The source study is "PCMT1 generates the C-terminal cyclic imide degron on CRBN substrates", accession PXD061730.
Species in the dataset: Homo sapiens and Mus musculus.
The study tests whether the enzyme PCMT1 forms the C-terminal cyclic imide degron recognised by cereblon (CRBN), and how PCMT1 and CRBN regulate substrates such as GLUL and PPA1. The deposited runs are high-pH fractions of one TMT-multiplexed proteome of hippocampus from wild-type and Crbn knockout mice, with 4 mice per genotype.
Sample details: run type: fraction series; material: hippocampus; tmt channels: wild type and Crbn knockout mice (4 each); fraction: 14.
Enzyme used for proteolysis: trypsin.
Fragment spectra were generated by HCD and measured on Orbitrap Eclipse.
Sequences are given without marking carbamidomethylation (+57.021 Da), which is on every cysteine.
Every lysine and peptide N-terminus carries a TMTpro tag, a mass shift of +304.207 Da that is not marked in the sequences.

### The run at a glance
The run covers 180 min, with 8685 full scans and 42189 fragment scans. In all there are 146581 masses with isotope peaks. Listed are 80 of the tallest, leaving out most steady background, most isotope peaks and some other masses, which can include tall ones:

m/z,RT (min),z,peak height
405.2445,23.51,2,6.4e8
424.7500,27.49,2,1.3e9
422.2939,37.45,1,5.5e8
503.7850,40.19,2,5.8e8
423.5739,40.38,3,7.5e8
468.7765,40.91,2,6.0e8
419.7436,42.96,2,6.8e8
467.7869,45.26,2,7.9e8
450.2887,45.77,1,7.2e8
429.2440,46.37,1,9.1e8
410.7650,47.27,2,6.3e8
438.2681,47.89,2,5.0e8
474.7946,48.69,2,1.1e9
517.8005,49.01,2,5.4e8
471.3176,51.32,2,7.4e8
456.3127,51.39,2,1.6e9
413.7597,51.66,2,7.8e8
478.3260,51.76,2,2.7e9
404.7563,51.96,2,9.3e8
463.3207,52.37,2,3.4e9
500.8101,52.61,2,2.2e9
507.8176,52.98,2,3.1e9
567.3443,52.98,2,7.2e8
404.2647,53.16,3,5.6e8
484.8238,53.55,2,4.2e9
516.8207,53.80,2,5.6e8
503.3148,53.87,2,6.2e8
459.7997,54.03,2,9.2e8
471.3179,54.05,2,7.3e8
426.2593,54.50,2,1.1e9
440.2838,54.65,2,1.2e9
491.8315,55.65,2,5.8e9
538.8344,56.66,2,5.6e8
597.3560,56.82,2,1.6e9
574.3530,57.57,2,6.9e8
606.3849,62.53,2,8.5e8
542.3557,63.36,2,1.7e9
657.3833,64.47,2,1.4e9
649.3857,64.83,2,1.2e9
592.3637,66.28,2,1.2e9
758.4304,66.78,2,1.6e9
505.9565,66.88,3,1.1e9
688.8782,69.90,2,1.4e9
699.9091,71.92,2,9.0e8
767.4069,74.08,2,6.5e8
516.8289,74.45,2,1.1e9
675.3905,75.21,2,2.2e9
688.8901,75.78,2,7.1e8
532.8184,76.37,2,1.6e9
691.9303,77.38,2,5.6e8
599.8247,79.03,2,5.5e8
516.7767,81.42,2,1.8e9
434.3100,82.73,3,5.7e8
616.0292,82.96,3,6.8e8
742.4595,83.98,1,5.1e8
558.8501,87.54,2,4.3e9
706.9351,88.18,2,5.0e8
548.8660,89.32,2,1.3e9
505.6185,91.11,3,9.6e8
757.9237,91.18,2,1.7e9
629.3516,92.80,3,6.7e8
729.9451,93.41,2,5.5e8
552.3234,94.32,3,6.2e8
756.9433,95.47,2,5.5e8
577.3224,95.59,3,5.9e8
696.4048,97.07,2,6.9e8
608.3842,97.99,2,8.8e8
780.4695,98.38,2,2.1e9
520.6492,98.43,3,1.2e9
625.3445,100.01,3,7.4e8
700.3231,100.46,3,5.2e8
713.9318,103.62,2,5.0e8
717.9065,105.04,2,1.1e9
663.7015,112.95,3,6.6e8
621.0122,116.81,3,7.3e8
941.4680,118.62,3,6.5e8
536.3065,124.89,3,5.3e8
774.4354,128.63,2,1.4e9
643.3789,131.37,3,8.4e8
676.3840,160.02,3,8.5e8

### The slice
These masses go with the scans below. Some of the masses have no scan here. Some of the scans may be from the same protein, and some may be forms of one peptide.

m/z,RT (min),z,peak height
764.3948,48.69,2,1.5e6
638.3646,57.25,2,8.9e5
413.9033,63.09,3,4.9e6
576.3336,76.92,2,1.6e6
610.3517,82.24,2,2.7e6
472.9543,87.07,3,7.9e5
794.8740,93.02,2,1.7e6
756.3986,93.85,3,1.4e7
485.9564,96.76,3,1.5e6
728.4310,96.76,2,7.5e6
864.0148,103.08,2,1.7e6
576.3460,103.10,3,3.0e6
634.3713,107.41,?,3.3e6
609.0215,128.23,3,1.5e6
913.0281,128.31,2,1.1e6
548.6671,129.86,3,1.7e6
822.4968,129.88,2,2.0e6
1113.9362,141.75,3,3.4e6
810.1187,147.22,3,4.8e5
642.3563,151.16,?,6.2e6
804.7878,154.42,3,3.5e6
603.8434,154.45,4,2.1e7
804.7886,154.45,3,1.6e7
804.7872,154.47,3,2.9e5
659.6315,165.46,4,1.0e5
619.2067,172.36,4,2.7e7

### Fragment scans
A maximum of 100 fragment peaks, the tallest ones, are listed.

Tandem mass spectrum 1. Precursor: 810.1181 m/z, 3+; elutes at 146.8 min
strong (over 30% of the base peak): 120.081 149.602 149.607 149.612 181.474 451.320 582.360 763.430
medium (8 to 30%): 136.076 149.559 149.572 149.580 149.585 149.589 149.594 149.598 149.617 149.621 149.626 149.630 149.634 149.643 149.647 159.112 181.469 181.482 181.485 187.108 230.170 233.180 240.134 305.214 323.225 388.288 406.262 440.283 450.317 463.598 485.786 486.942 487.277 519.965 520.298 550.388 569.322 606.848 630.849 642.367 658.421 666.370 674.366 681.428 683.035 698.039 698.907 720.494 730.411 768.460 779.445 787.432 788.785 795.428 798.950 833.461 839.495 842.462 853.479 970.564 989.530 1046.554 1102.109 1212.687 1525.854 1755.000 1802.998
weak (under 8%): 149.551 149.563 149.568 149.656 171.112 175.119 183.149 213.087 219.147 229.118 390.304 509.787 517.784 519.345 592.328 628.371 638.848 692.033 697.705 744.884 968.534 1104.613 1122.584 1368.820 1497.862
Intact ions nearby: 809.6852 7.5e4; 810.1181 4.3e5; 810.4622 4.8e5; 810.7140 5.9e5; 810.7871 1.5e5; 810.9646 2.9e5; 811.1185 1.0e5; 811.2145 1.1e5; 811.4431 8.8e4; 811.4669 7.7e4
Peptide candidates:
1. TIRPM(ox)DIEAIEASVMK (very strong)
Peaks accounted for:
mz,ion
305.21,cleaved tag
406.26,b1+
451.32,y1+
517.78,b6++
519.35,b2+
582.36,y2+
638.85,b8++
658.42,b3-NH3+
674.37,b9++
681.43,y3+
768.46,y4+
788.79,prec-CH4SO+++
795.43,b11++
839.50,y5+
968.53,y6+
970.56,b6-CH4SO+
1212.69,b8-CH4SO+
1525.85,b11-CH4SO+

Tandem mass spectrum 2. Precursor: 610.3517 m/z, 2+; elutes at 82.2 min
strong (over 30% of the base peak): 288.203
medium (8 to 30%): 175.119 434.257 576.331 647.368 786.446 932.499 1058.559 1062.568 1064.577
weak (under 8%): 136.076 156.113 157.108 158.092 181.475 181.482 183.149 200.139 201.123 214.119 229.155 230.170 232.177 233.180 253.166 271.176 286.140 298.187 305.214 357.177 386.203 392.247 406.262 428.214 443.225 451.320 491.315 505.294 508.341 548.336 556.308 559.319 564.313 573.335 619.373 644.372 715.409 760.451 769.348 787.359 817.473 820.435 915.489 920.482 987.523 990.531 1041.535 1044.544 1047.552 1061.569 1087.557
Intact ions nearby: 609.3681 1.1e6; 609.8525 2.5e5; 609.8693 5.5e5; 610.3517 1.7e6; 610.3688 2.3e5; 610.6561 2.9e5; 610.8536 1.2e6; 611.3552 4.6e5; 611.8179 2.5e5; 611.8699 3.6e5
Peptide candidates:
1. EAAALGDIR (very strong)
Peaks accounted for:
mz,ion
157.11,y1-H2O+
158.09,y1-NH3+
175.12,y1+
214.12,int AAA
271.18,y2-NH3+
286.14,int LGD
288.20,y2+
305.21,cleaved tag
357.18,int ALGD
386.20,y3-NH3+
406.26,a1+
434.26,b1+
443.23,y4-NH3+
505.29,b2+
548.34,a3+
556.31,y5-NH3+
573.34,y5+
576.33,b3+
619.37,a4+
644.37,y6+
647.37,b4+
715.41,y7+
760.45,b5+
786.45,y8+
817.47,b6+
932.50,b7+

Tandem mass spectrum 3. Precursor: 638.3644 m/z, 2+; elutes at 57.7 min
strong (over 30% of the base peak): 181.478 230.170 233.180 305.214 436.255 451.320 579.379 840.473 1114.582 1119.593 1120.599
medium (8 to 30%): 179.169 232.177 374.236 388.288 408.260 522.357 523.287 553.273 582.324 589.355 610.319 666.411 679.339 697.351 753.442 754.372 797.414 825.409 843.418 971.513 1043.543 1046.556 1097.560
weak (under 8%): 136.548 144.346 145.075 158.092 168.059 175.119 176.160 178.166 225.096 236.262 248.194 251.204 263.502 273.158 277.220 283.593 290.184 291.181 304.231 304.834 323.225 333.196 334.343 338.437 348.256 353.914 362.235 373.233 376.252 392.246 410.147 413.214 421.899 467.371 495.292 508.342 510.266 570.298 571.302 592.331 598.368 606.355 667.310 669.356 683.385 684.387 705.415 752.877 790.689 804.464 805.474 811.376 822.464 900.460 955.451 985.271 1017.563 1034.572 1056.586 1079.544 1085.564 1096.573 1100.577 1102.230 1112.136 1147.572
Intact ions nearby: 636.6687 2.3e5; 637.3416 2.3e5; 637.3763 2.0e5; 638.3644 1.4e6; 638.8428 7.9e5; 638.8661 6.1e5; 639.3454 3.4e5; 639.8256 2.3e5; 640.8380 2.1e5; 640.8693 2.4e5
Peptide candidates:
1. MSSSGAK (very strong)
Peaks accounted for:
mz,ion
305.21,cleaved tag
408.26,a1+
436.26,b1+
451.32,y1+
495.29,a2+
522.36,y2+
523.29,b2+
579.38,y3+
582.32,a3+
610.32,b3+
666.41,y4+
669.36,a4+
679.34,b4-H2O+
697.35,b4+
753.44,y5+
754.37,b5+
797.41,a6+
822.46,y6-H2O+
825.41,b6+
840.47,y6+

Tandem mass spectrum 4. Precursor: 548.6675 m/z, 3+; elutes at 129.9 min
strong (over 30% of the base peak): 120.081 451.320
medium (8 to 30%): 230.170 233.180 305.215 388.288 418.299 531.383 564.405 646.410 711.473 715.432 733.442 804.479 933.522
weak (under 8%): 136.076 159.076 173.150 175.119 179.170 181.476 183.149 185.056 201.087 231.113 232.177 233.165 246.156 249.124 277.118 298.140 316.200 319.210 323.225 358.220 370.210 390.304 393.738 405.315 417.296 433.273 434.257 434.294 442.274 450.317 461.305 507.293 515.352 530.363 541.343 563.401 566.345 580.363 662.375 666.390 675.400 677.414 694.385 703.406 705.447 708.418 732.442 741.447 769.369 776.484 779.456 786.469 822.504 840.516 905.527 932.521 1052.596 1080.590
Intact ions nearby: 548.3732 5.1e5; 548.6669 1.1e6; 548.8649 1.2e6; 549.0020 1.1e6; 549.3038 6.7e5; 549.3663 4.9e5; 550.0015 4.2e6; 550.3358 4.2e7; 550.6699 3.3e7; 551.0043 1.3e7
Peptide candidates:
1. ILDSAEFIK (very strong)
Peaks accounted for:
mz,ion
120.08,immonium F
159.08,int SA
201.09,int AE
249.12,int EF-CO
277.12,int EF
305.22,cleaved tag
390.30,a1+
418.30,b1+
434.29,y1-NH3+
451.32,y1+
531.38,b2+
564.41,y2+
646.41,b3+
705.45,a4+
711.47,y3+
715.43,b4-H2O+
733.44,b4+
776.48,a5+
786.47,b5-H2O+
804.48,b5+
822.50,y4-H2O+
840.52,y4+
905.53,a6+
933.52,b6+
1052.60,a7+
1080.59,b7+

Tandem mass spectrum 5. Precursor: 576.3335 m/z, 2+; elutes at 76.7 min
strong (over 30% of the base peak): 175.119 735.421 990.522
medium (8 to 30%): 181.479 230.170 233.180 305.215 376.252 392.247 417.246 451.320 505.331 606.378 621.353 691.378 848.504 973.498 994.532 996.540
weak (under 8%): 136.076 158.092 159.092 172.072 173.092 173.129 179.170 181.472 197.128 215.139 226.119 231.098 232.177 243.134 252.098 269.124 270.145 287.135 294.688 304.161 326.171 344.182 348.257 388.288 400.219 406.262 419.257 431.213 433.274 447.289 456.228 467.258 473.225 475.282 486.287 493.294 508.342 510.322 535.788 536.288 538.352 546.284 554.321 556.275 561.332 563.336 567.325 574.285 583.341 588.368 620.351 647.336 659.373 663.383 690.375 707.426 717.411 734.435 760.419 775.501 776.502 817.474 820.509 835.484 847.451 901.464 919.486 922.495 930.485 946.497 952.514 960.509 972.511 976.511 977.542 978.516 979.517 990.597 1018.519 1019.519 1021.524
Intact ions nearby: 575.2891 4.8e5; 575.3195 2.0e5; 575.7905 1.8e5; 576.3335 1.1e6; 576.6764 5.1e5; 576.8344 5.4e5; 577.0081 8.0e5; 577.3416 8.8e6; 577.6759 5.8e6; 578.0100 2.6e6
Peptide candidates:
1. SLTEIER (very strong)
Peaks accounted for:
mz,ion
158.09,y1-NH3+
175.12,y1+
287.14,y2-NH3+
304.16,y2+
305.22,cleaved tag
326.17,int LTE-H2O
344.18,int LTE
392.25,b1+
400.22,y3-NH3+
417.25,y3+
473.23,int TEIE
505.33,b2+
546.28,y4+
567.33,prec-H2O++
588.37,b3-H2O+
606.38,b3+
647.34,y5+
707.43,a4+
717.41,b4-H2O+
735.42,b4+
760.42,y6+
820.51,a5+
848.50,b5+
977.54,b6+

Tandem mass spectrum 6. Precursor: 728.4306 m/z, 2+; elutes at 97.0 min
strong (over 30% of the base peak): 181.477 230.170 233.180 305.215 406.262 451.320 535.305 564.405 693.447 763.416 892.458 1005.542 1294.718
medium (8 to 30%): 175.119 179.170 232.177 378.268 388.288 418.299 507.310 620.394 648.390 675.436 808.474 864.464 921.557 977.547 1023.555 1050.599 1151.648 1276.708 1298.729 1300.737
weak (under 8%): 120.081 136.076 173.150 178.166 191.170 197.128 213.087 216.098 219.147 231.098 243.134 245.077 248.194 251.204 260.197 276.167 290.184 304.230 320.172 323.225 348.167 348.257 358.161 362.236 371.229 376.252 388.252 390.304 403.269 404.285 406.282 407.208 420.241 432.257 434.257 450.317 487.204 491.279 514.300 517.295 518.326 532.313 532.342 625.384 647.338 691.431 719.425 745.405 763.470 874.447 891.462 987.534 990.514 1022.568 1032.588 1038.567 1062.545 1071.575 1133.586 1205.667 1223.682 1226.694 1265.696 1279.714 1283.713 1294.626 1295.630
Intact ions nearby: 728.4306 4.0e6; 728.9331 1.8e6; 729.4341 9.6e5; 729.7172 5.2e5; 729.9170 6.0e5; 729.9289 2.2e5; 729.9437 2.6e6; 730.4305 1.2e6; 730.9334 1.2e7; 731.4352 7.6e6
Peptide candidates:
1. TELDELK (very strong)
Peaks accounted for:
mz,ion
243.13,int EL
245.08,int DE
305.22,cleaved tag
358.16,int ELD
378.27,a1+
406.26,b1+
451.32,y1+
487.20,int ELDE
507.31,a2+
517.30,b2-H2O+
535.31,b2+
564.41,y2+
620.39,a3+
648.39,b3+
675.44,y3-H2O+
693.45,y3+
719.43,prec-H2O++
745.41,b4-H2O+
763.42,b4+
808.47,y4+
864.46,a5+
874.45,b5-H2O+
892.46,b5+
921.56,y5+
977.55,a6+
987.53,b6-H2O+
1005.54,b6+
1032.59,y6-H2O+
1050.60,y6+

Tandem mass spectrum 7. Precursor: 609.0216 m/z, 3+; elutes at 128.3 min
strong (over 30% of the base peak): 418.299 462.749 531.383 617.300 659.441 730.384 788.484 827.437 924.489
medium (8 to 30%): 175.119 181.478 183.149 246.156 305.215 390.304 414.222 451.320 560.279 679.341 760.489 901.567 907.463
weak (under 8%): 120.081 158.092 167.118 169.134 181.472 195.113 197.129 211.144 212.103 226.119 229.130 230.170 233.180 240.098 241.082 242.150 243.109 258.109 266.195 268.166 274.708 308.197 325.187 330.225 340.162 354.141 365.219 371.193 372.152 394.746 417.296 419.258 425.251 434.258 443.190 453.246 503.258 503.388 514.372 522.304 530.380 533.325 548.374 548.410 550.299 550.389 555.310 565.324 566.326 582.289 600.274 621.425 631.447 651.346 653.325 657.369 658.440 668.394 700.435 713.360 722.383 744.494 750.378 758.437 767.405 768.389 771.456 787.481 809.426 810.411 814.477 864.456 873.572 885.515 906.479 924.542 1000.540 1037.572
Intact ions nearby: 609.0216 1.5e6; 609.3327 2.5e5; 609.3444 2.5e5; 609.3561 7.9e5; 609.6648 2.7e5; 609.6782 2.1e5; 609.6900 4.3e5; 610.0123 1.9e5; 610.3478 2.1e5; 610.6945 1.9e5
Peptide candidates:
1. ILQELPPLGGGAEAR (very strong)
Peaks accounted for:
mz,ion
158.09,y1-NH3+
167.12,int PP-CO
175.12,y1+
183.15,int LP-CO
195.11,int PP
211.14,int LP
229.13,y2-NH3+
240.10,int QE-H2O
242.15,int LQ
243.11,int GGGA
246.16,y2+
258.11,int QE
268.17,int PLG
305.22,cleaved tag
308.20,int LPP
325.19,int PLGG
365.22,int PPLG
371.19,int LQE
390.30,a1+
414.22,y9++
418.30,b1+
453.25,int PLGGGA
462.75,y10++
503.26,y5+
503.39,a2+
531.38,b2+
560.28,y6+
600.27,y7-NH3+
617.30,y7+
631.45,a3+
659.44,b3+
713.36,y8-NH3+
730.38,y8+
760.49,a4+
771.46,b4-NH3+
788.48,b4+
809.43,y9-H2O+
810.41,y9-NH3+
827.44,y9+
873.57,a5+
901.57,b5+
906.48,y10-H2O+
907.46,y10-NH3+
924.49,y10+
1037.57,y11+

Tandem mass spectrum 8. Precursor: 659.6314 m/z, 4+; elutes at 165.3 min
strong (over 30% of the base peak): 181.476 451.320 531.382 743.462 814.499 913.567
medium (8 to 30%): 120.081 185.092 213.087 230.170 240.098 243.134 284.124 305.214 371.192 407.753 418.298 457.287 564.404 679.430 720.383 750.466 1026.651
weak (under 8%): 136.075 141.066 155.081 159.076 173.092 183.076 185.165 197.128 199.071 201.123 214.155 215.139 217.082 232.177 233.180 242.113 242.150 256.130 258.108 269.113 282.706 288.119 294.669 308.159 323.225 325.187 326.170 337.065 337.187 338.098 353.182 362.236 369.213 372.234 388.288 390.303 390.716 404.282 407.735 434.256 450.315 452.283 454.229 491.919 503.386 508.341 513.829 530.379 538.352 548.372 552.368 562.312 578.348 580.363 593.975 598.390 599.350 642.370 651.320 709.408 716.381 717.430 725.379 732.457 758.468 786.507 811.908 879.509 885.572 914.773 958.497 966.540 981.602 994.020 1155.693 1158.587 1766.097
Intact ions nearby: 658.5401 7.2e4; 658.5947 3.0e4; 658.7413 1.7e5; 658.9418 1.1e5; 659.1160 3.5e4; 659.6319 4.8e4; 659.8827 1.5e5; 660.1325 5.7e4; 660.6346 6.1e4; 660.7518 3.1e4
Peptide candidates:
1. LLPDAVLEQLTTASEADIK (very strong)
Peaks accounted for:
mz,ion
141.07,int AS-H2O
155.08,int TA-H2O
159.08,int AS
173.09,int TA
185.09,int PD-CO
197.13,int LT-H2O
199.07,int SE-H2O
213.09,int PD
214.16,int QL-CO
215.14,int LT
217.08,int SE
240.10,int EQ-H2O
242.15,int QL
243.13,int LE
258.11,int EQ
282.71,y2++
284.12,int PDA
288.12,int ASE
305.21,cleaved tag
326.17,int LPD
353.18,int LEQ-H2O
371.19,int LEQ
390.30,a1+
418.30,b1+
451.32,y1+
503.39,a2+
531.38,b2+
564.40,y2+
679.43,y3+
732.46,y4-H2O+
743.46,b4+
750.47,y4+
786.51,a5+
814.50,b5+
879.51,y5+
885.57,a6+
913.57,b6+
966.54,y6+
1026.65,b7+
1155.69,b8+

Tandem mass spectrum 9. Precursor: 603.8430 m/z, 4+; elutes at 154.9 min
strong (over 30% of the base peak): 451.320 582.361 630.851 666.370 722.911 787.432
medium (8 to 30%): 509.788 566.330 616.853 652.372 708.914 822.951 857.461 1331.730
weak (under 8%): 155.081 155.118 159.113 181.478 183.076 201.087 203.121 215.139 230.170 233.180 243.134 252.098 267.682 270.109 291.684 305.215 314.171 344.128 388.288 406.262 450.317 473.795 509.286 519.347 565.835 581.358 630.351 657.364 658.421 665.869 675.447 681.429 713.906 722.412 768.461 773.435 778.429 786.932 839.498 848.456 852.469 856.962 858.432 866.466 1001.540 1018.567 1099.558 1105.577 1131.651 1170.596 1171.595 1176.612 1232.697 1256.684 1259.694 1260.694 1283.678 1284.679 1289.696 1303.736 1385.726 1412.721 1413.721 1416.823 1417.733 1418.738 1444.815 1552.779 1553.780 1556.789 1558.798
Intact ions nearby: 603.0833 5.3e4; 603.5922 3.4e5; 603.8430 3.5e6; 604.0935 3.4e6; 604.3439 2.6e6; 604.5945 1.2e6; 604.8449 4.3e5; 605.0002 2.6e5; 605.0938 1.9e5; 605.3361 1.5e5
Compared with scan 1, this peptide measures about 15.99 Da lighter. Shared peaks include that scan's b1+, b2+, y1+, y2+, y3+, y4+ and y5+. Moved by the same mass, divided by the ion's charge: that scan's b6++ to 509.79, b8++ to 630.85, b9++ to 666.37, b11++ to 787.43.
Peptide candidates:
1. TIRPMDIEAIEASVMK (very strong)
Peaks accounted for:
mz,ion
183.08,int EA-H2O
201.09,int EA
215.14,int IE-CO
243.13,int IE
291.68,y2++
305.22,cleaved tag
314.17,int IEA
344.13,int PMD
406.26,b1+
451.32,y1+
509.79,b6++
519.35,b2+
566.33,b7++
582.36,y2+
630.85,b8++
657.36,b9-H2O++
658.42,b3-NH3+
666.37,b9++
675.45,b3+
681.43,y3+
713.91,b10-H2O++
722.91,b10++
768.46,y4+
778.43,b11-H2O++
787.43,b11++
822.95,b12++
839.50,y5+
857.46,b13-H2O++
866.47,b13++
1001.54,b6-NH3+
1018.57,b6+
1131.65,b7+
1232.70,a8+
1260.69,b8+
1303.74,a9+
1331.73,b9+
1416.82,a10+
1444.82,b10+

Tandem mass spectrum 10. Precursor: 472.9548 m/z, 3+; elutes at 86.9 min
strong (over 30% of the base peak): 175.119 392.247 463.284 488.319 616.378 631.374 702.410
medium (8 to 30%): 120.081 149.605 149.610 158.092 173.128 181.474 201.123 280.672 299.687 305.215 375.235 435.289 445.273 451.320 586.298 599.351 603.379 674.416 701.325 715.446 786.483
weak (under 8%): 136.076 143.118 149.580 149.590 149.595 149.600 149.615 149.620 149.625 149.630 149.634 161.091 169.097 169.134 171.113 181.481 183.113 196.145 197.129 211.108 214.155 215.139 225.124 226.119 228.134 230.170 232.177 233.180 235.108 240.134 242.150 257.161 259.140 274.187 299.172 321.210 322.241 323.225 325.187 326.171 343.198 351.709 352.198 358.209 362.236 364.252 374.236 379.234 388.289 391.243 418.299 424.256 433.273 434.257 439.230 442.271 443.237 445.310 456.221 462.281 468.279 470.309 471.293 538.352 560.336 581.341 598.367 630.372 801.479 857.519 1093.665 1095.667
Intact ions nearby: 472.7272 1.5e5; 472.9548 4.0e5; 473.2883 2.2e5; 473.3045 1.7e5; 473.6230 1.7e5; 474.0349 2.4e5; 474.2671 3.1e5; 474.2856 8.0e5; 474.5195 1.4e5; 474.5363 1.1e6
Peptide candidates:
1. SAPAAVQLTVR (very strong)
Peaks accounted for:
mz,ion
143.12,int AV-CO
158.09,y1-NH3+
169.10,int AP
171.11,int AV
173.13,int TV-CO
175.12,y1+
183.11,int TV-H2O
197.13,int LT-H2O
201.12,int TV
214.16,int QL-CO
215.14,int LT
228.13,int VQ
240.13,int APA
242.15,int QL
257.16,y2-NH3+
274.19,y2+
299.17,int AVQ
299.69,y5-H2O++
305.22,cleaved tag
325.19,int QLT-H2O
343.20,int QLT
358.21,y3-NH3+
364.25,a1+
375.24,y3+
392.25,b1+
435.29,a2+
445.27,b2-H2O+
463.28,b2+
470.31,y4-H2O+
471.29,y4-NH3+
488.32,y4+
560.34,b3+
598.37,y5-H2O+
599.35,y5-NH3+
603.38,a4+
616.38,y5+
631.37,b4+
674.42,a5+
702.41,b5+
715.45,y6+
786.48,y7+
801.48,b6+
857.52,y8+

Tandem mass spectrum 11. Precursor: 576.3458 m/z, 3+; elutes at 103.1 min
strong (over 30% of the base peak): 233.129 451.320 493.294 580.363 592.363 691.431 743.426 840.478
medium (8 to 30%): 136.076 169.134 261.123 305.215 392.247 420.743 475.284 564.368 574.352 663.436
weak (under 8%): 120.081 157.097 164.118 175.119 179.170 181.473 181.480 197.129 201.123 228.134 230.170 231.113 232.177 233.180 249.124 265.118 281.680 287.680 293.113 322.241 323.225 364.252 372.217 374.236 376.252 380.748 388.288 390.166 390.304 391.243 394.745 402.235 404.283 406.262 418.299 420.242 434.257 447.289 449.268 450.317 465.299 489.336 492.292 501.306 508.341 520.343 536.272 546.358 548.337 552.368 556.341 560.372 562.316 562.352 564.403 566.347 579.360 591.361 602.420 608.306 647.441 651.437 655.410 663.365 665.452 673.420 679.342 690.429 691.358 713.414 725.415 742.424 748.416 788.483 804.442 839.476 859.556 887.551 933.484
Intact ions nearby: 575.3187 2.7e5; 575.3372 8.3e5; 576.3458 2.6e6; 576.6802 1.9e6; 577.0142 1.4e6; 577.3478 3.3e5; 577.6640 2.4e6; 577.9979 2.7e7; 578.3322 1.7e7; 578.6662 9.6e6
Peptide candidates:
1. STVVPVPYEK (very strong)
Peaks accounted for:
mz,ion
136.08,immonium Y
169.13,int VP-CO
197.13,int VP
201.12,int TV
233.13,int PY-CO
261.12,int PY
265.12,int YE-CO
281.68,y2-H2O++
293.11,int YE
305.22,cleaved tag
364.25,a1+
372.22,y3++
390.17,int PYE
392.25,b1+
420.74,y4++
451.32,y1+
465.30,a2+
475.28,b2-H2O+
493.29,b2+
562.35,y2-H2O+
564.37,a3+
574.35,b3-H2O+
580.36,y2+
592.36,b3+
663.44,a4+
673.42,b4-H2O+
691.43,b4+
725.42,y3-H2O+
743.43,y3+
788.48,b5+
840.48,y4+
859.56,a6+
887.55,b6+

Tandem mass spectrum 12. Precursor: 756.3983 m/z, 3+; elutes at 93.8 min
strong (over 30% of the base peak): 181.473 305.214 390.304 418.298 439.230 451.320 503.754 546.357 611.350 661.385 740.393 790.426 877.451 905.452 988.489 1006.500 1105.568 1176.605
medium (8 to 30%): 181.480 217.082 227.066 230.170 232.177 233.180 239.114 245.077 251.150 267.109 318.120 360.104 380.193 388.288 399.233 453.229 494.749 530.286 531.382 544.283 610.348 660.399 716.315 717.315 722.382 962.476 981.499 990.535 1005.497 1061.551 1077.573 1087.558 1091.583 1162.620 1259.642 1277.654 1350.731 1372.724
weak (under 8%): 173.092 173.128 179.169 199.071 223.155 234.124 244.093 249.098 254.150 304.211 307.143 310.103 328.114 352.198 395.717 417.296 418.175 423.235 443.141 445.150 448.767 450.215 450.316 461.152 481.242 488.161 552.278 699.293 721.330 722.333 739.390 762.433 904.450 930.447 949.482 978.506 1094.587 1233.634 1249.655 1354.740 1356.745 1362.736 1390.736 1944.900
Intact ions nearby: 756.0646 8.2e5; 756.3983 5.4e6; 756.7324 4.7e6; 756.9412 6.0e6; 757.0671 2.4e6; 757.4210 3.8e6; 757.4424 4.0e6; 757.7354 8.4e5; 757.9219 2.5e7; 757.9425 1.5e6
Peptide candidates:
1. LQDEDTVATLHECK (very strong)
Peaks accounted for:
mz,ion
173.09,int AT
199.07,int DT-H2O
217.08,int DT
223.16,int LH-CO
227.07,int DE-H2O
239.11,int HE-CO
244.09,int QD
245.08,int DE
249.10,int HE-H2O
251.15,int LH
267.11,int HE
305.21,cleaved tag
352.20,int TLH
360.10,int DED
380.19,int LHE
390.30,a1+
418.30,b1+
423.24,int ATLH
439.23,y4++
451.32,y1+
461.15,int DEDT
481.24,int TLHE
488.16,int QDED
546.36,b2+
611.35,y2+
661.39,b3+
722.38,y3-H2O+
739.39,y10++
740.39,y3+
762.43,a4+
790.43,b4+
877.45,y4+
905.45,b5+
978.51,a6+
988.49,b6-H2O+
990.54,y5+
1006.50,b6+
1077.57,a7+
1087.56,b7-H2O+
1091.58,y6+
1105.57,b7+
1162.62,y7+
1176.61,b8+
1249.66,a9+
1259.64,b9-H2O+
1277.65,b9+
1362.74,y9+
1372.72,b10-H2O+
1390.74,b10+

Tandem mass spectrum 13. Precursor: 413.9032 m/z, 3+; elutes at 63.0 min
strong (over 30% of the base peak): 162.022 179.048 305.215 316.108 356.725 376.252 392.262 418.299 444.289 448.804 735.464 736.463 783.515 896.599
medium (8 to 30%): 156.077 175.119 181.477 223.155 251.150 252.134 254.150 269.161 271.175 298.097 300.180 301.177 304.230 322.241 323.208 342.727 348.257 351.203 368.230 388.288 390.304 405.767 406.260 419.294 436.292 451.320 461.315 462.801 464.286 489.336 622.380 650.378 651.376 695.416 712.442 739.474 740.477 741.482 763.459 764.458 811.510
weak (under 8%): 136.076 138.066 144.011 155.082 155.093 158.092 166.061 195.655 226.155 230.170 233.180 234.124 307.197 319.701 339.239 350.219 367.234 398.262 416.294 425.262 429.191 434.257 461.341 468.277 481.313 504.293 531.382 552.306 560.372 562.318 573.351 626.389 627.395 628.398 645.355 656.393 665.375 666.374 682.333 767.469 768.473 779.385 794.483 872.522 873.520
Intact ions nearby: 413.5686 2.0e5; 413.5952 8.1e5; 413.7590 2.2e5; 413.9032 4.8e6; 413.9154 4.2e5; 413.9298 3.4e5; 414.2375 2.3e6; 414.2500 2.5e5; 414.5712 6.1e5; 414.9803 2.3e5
Peptide candidates:
1. RPPGVLHC (very strong)
Peaks accounted for:
mz,ion
179.05,y1+
271.18,b2-NH3++
298.10,y2-H2O+
305.22,cleaved tag
316.11,y2+
319.70,b3-NH3++
356.73,b4++
406.26,b5++
429.19,y3+
461.32,b1+
462.80,b6++
682.33,y6+
695.42,b4-NH3+
712.44,b4+
779.39,y7+
783.52,a5+
794.48,b5-NH3+
811.51,b5+

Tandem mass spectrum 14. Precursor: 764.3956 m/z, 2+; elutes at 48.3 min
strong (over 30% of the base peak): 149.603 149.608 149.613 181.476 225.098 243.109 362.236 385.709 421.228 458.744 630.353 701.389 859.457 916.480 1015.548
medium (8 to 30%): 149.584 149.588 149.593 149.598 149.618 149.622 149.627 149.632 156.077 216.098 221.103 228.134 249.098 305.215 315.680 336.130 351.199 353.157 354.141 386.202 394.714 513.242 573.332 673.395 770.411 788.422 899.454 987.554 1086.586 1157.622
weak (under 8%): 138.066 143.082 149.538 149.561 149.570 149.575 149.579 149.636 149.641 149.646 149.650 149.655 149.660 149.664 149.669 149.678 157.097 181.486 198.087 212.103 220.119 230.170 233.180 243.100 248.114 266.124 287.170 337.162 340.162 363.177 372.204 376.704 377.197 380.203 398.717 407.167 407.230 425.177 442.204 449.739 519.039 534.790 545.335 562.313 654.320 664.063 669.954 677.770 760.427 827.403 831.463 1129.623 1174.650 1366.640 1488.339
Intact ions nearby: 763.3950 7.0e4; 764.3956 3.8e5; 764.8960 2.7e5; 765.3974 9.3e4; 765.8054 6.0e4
Peptide candidates:
1. GPNGASAGVAAQHS (very strong)
Peaks accounted for:
mz,ion
198.09,int GAS-H2O
216.10,int GAS
225.10,y2-H2O+
228.13,int AGV
243.11,y2+
305.22,cleaved tag
337.16,int AQH
340.16,int PNGA
353.16,y3-H2O+
354.14,y3-NH3+
362.24,b1+
425.18,y4-NH3+
442.20,y4+
513.24,y5+
545.34,a3+
573.33,b3+
630.35,b4+
673.40,a5+
701.39,b5+
760.43,a6+
770.41,b6-H2O+
788.42,b6+
827.40,y9+
831.46,a7+
859.46,b7+
899.45,b8-NH3+
916.48,b8+
987.55,a9+
1015.55,b9+
1086.59,b10+
1129.62,a11+
1157.62,b11+

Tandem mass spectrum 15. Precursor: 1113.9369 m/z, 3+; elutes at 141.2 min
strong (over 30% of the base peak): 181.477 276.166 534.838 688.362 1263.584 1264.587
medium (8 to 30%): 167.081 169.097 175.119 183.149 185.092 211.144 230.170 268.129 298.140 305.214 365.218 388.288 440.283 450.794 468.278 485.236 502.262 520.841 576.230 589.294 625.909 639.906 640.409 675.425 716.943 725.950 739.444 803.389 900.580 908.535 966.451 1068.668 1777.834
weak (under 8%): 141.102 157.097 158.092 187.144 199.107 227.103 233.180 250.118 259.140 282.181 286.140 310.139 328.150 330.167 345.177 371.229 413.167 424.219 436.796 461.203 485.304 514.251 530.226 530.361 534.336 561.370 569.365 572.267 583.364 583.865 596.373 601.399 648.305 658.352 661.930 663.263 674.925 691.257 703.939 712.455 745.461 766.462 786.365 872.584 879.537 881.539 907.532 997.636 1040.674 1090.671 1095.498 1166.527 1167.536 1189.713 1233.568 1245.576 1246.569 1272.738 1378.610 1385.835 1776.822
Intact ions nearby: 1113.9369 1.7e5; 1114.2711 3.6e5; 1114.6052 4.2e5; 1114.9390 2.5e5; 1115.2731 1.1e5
Peptide candidates:
1. YKPAPLATLPSTLDPAEYDVSPETR (very strong)
Peaks accounted for:
mz,ion
141.10,int PA-CO
157.10,int PS-CO
158.09,y1-NH3+
167.08,int PS-H2O
169.10,int PA
175.12,y1+
183.15,int PL-CO
185.09,int PS
199.11,int PE-CO
211.14,int PL
227.10,int PE
259.14,y2-NH3+
268.13,int PST-H2O
276.17,y2+
282.18,int APL
286.14,int PST
298.14,int PAE
305.21,cleaved tag
310.14,int PET-H2O
328.15,int PET
330.17,int TLD
413.17,int DPAE
440.28,a1+
450.79,b2++
461.20,int PAEY
468.28,b1+
485.24,y4-NH3+
502.26,y4+
514.25,int PSTLD
530.36,int KP
534.84,b4++
572.27,y5-NH3+
576.23,int PAEYD
583.36,b5++
583.87,b5++ 13C
589.29,y5+
601.40,int KPA
639.91,b6++
640.41,b6++ 13C
675.43,b7++
688.36,y6+
716.94,b8-H2O++
725.95,b8++
786.37,y7-NH3+
803.39,y7+
872.58,a2+
900.58,b2+
966.45,y8+
997.64,b3+
1040.67,a4+
1068.67,b4+
1095.50,y9+
1166.53,y10+
1167.54,y10+ 13C
1245.58,y11-H2O+
1246.57,y11-NH3+
1263.58,y11+
1264.59,y11+ 13C
1378.61,y12+
1776.82,y16+
1777.83,y16+ 13C

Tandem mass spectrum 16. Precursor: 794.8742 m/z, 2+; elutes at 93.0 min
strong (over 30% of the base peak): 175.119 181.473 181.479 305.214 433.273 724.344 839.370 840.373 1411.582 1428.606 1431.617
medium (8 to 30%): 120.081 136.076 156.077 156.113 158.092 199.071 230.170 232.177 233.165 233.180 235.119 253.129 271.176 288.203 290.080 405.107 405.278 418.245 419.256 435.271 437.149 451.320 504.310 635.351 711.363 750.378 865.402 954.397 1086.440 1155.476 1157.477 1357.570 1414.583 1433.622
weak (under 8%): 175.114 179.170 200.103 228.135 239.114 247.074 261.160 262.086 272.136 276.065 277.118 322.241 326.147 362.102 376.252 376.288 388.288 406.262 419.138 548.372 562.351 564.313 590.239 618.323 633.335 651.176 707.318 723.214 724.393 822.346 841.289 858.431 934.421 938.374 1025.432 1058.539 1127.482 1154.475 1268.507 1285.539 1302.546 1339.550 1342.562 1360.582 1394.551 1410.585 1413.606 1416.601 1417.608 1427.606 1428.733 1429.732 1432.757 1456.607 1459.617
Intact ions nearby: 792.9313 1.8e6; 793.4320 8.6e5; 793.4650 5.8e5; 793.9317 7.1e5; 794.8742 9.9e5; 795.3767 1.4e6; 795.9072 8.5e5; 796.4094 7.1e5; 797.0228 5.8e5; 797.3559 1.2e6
Peptide candidates:
1. QAMDDCEFLR (very strong)
Peaks accounted for:
mz,ion
120.08,immonium F
158.09,y1-NH3+
175.12,y1+
271.18,y2-NH3+
288.20,y2+
305.21,cleaved tag
362.10,int MDD
405.11,int DCE
405.28,a1+
418.25,y3-NH3+
419.14,int CEF-H2O
433.27,b1+
435.27,y3+
437.15,int CEF
504.31,b2+
564.31,y4+
618.32,b3-NH3+
635.35,b3+
707.32,y5-NH3+
724.34,y5+
750.38,b4+
822.35,y6-NH3+
839.37,y6+
865.40,b5+
954.40,y7+
1025.43,b6+
1154.48,b7+

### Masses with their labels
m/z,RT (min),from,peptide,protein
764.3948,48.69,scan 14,GPNGASAGVAAQHS,Pdhb
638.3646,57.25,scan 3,MSSSGAK,Cnp
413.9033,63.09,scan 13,RPPGVLHC,Cnp
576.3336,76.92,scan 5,SLTEIER,Hip1
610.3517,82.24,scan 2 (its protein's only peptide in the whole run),EAAALGDIR,Ankrd40 (rests on one peptide)
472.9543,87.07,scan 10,SAPAAVQLTVR,Pdhb
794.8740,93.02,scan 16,QAMDDCEFLR,Hip1
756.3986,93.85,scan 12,LQDEDTVATLHECK,Cnp
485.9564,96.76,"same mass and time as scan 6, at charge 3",TELDELK,Hip1
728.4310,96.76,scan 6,TELDELK,Hip1
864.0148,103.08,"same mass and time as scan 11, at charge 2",STVVPVPYEK,Gtf2i
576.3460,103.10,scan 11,STVVPVPYEK,Gtf2i
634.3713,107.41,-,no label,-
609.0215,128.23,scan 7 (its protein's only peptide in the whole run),ILQELPPLGGGAEAR,Lancl3 (rests on one peptide)
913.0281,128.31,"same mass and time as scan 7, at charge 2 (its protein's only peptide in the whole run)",ILQELPPLGGGAEAR,Lancl3 (rests on one peptide)
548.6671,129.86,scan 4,ILDSAEFIK,Gtf2i
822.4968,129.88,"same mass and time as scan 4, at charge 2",ILDSAEFIK,Gtf2i
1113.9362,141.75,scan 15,YKPAPLATLPSTLDPAEYDVSPETR,Ndufb4
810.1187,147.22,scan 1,TIRPM(ox)DIEAIEASVMK,Pdhb
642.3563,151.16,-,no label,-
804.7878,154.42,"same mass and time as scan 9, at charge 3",TIRPMDIEAIEASVMK,Pdhb
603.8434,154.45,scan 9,TIRPMDIEAIEASVMK,Pdhb
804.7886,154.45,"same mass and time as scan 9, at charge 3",TIRPMDIEAIEASVMK,Pdhb
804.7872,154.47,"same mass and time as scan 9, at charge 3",TIRPMDIEAIEASVMK,Pdhb
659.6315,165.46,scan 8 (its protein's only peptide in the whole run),LLPDAVLEQLTTASEADIK,Nol7 (rests on one peptide)
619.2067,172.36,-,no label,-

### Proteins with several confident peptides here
- Scans 1, 9, 10 and 14: 3 peptides of Pyruvate dehydrogenase E1 component subunit beta, mitochondrial (Pdhb, Q9D051). These scans cover residues 26-36, 146-159 and 270-285 of its 359 residues.
- Scans 3, 12 and 13: 3 peptides of 2',3'-cyclic-nucleotide 3'-phosphodiesterase (Cnp, P16330). These scans cover residues 21-27, 37-50 and 244-251 of its 420 residues.
- Scans 4 and 11: 2 peptides of General transcription factor II-I (Gtf2i, Q9ESZ8). These scans cover residues 131-140 and 929-937 of its 998 residues.
- Scans 5, 6 and 16: 3 peptides of Huntingtin-interacting protein 1 (Hip1, Q8VD75). These scans cover residues 425-441 and 453-459 of its 1029 residues.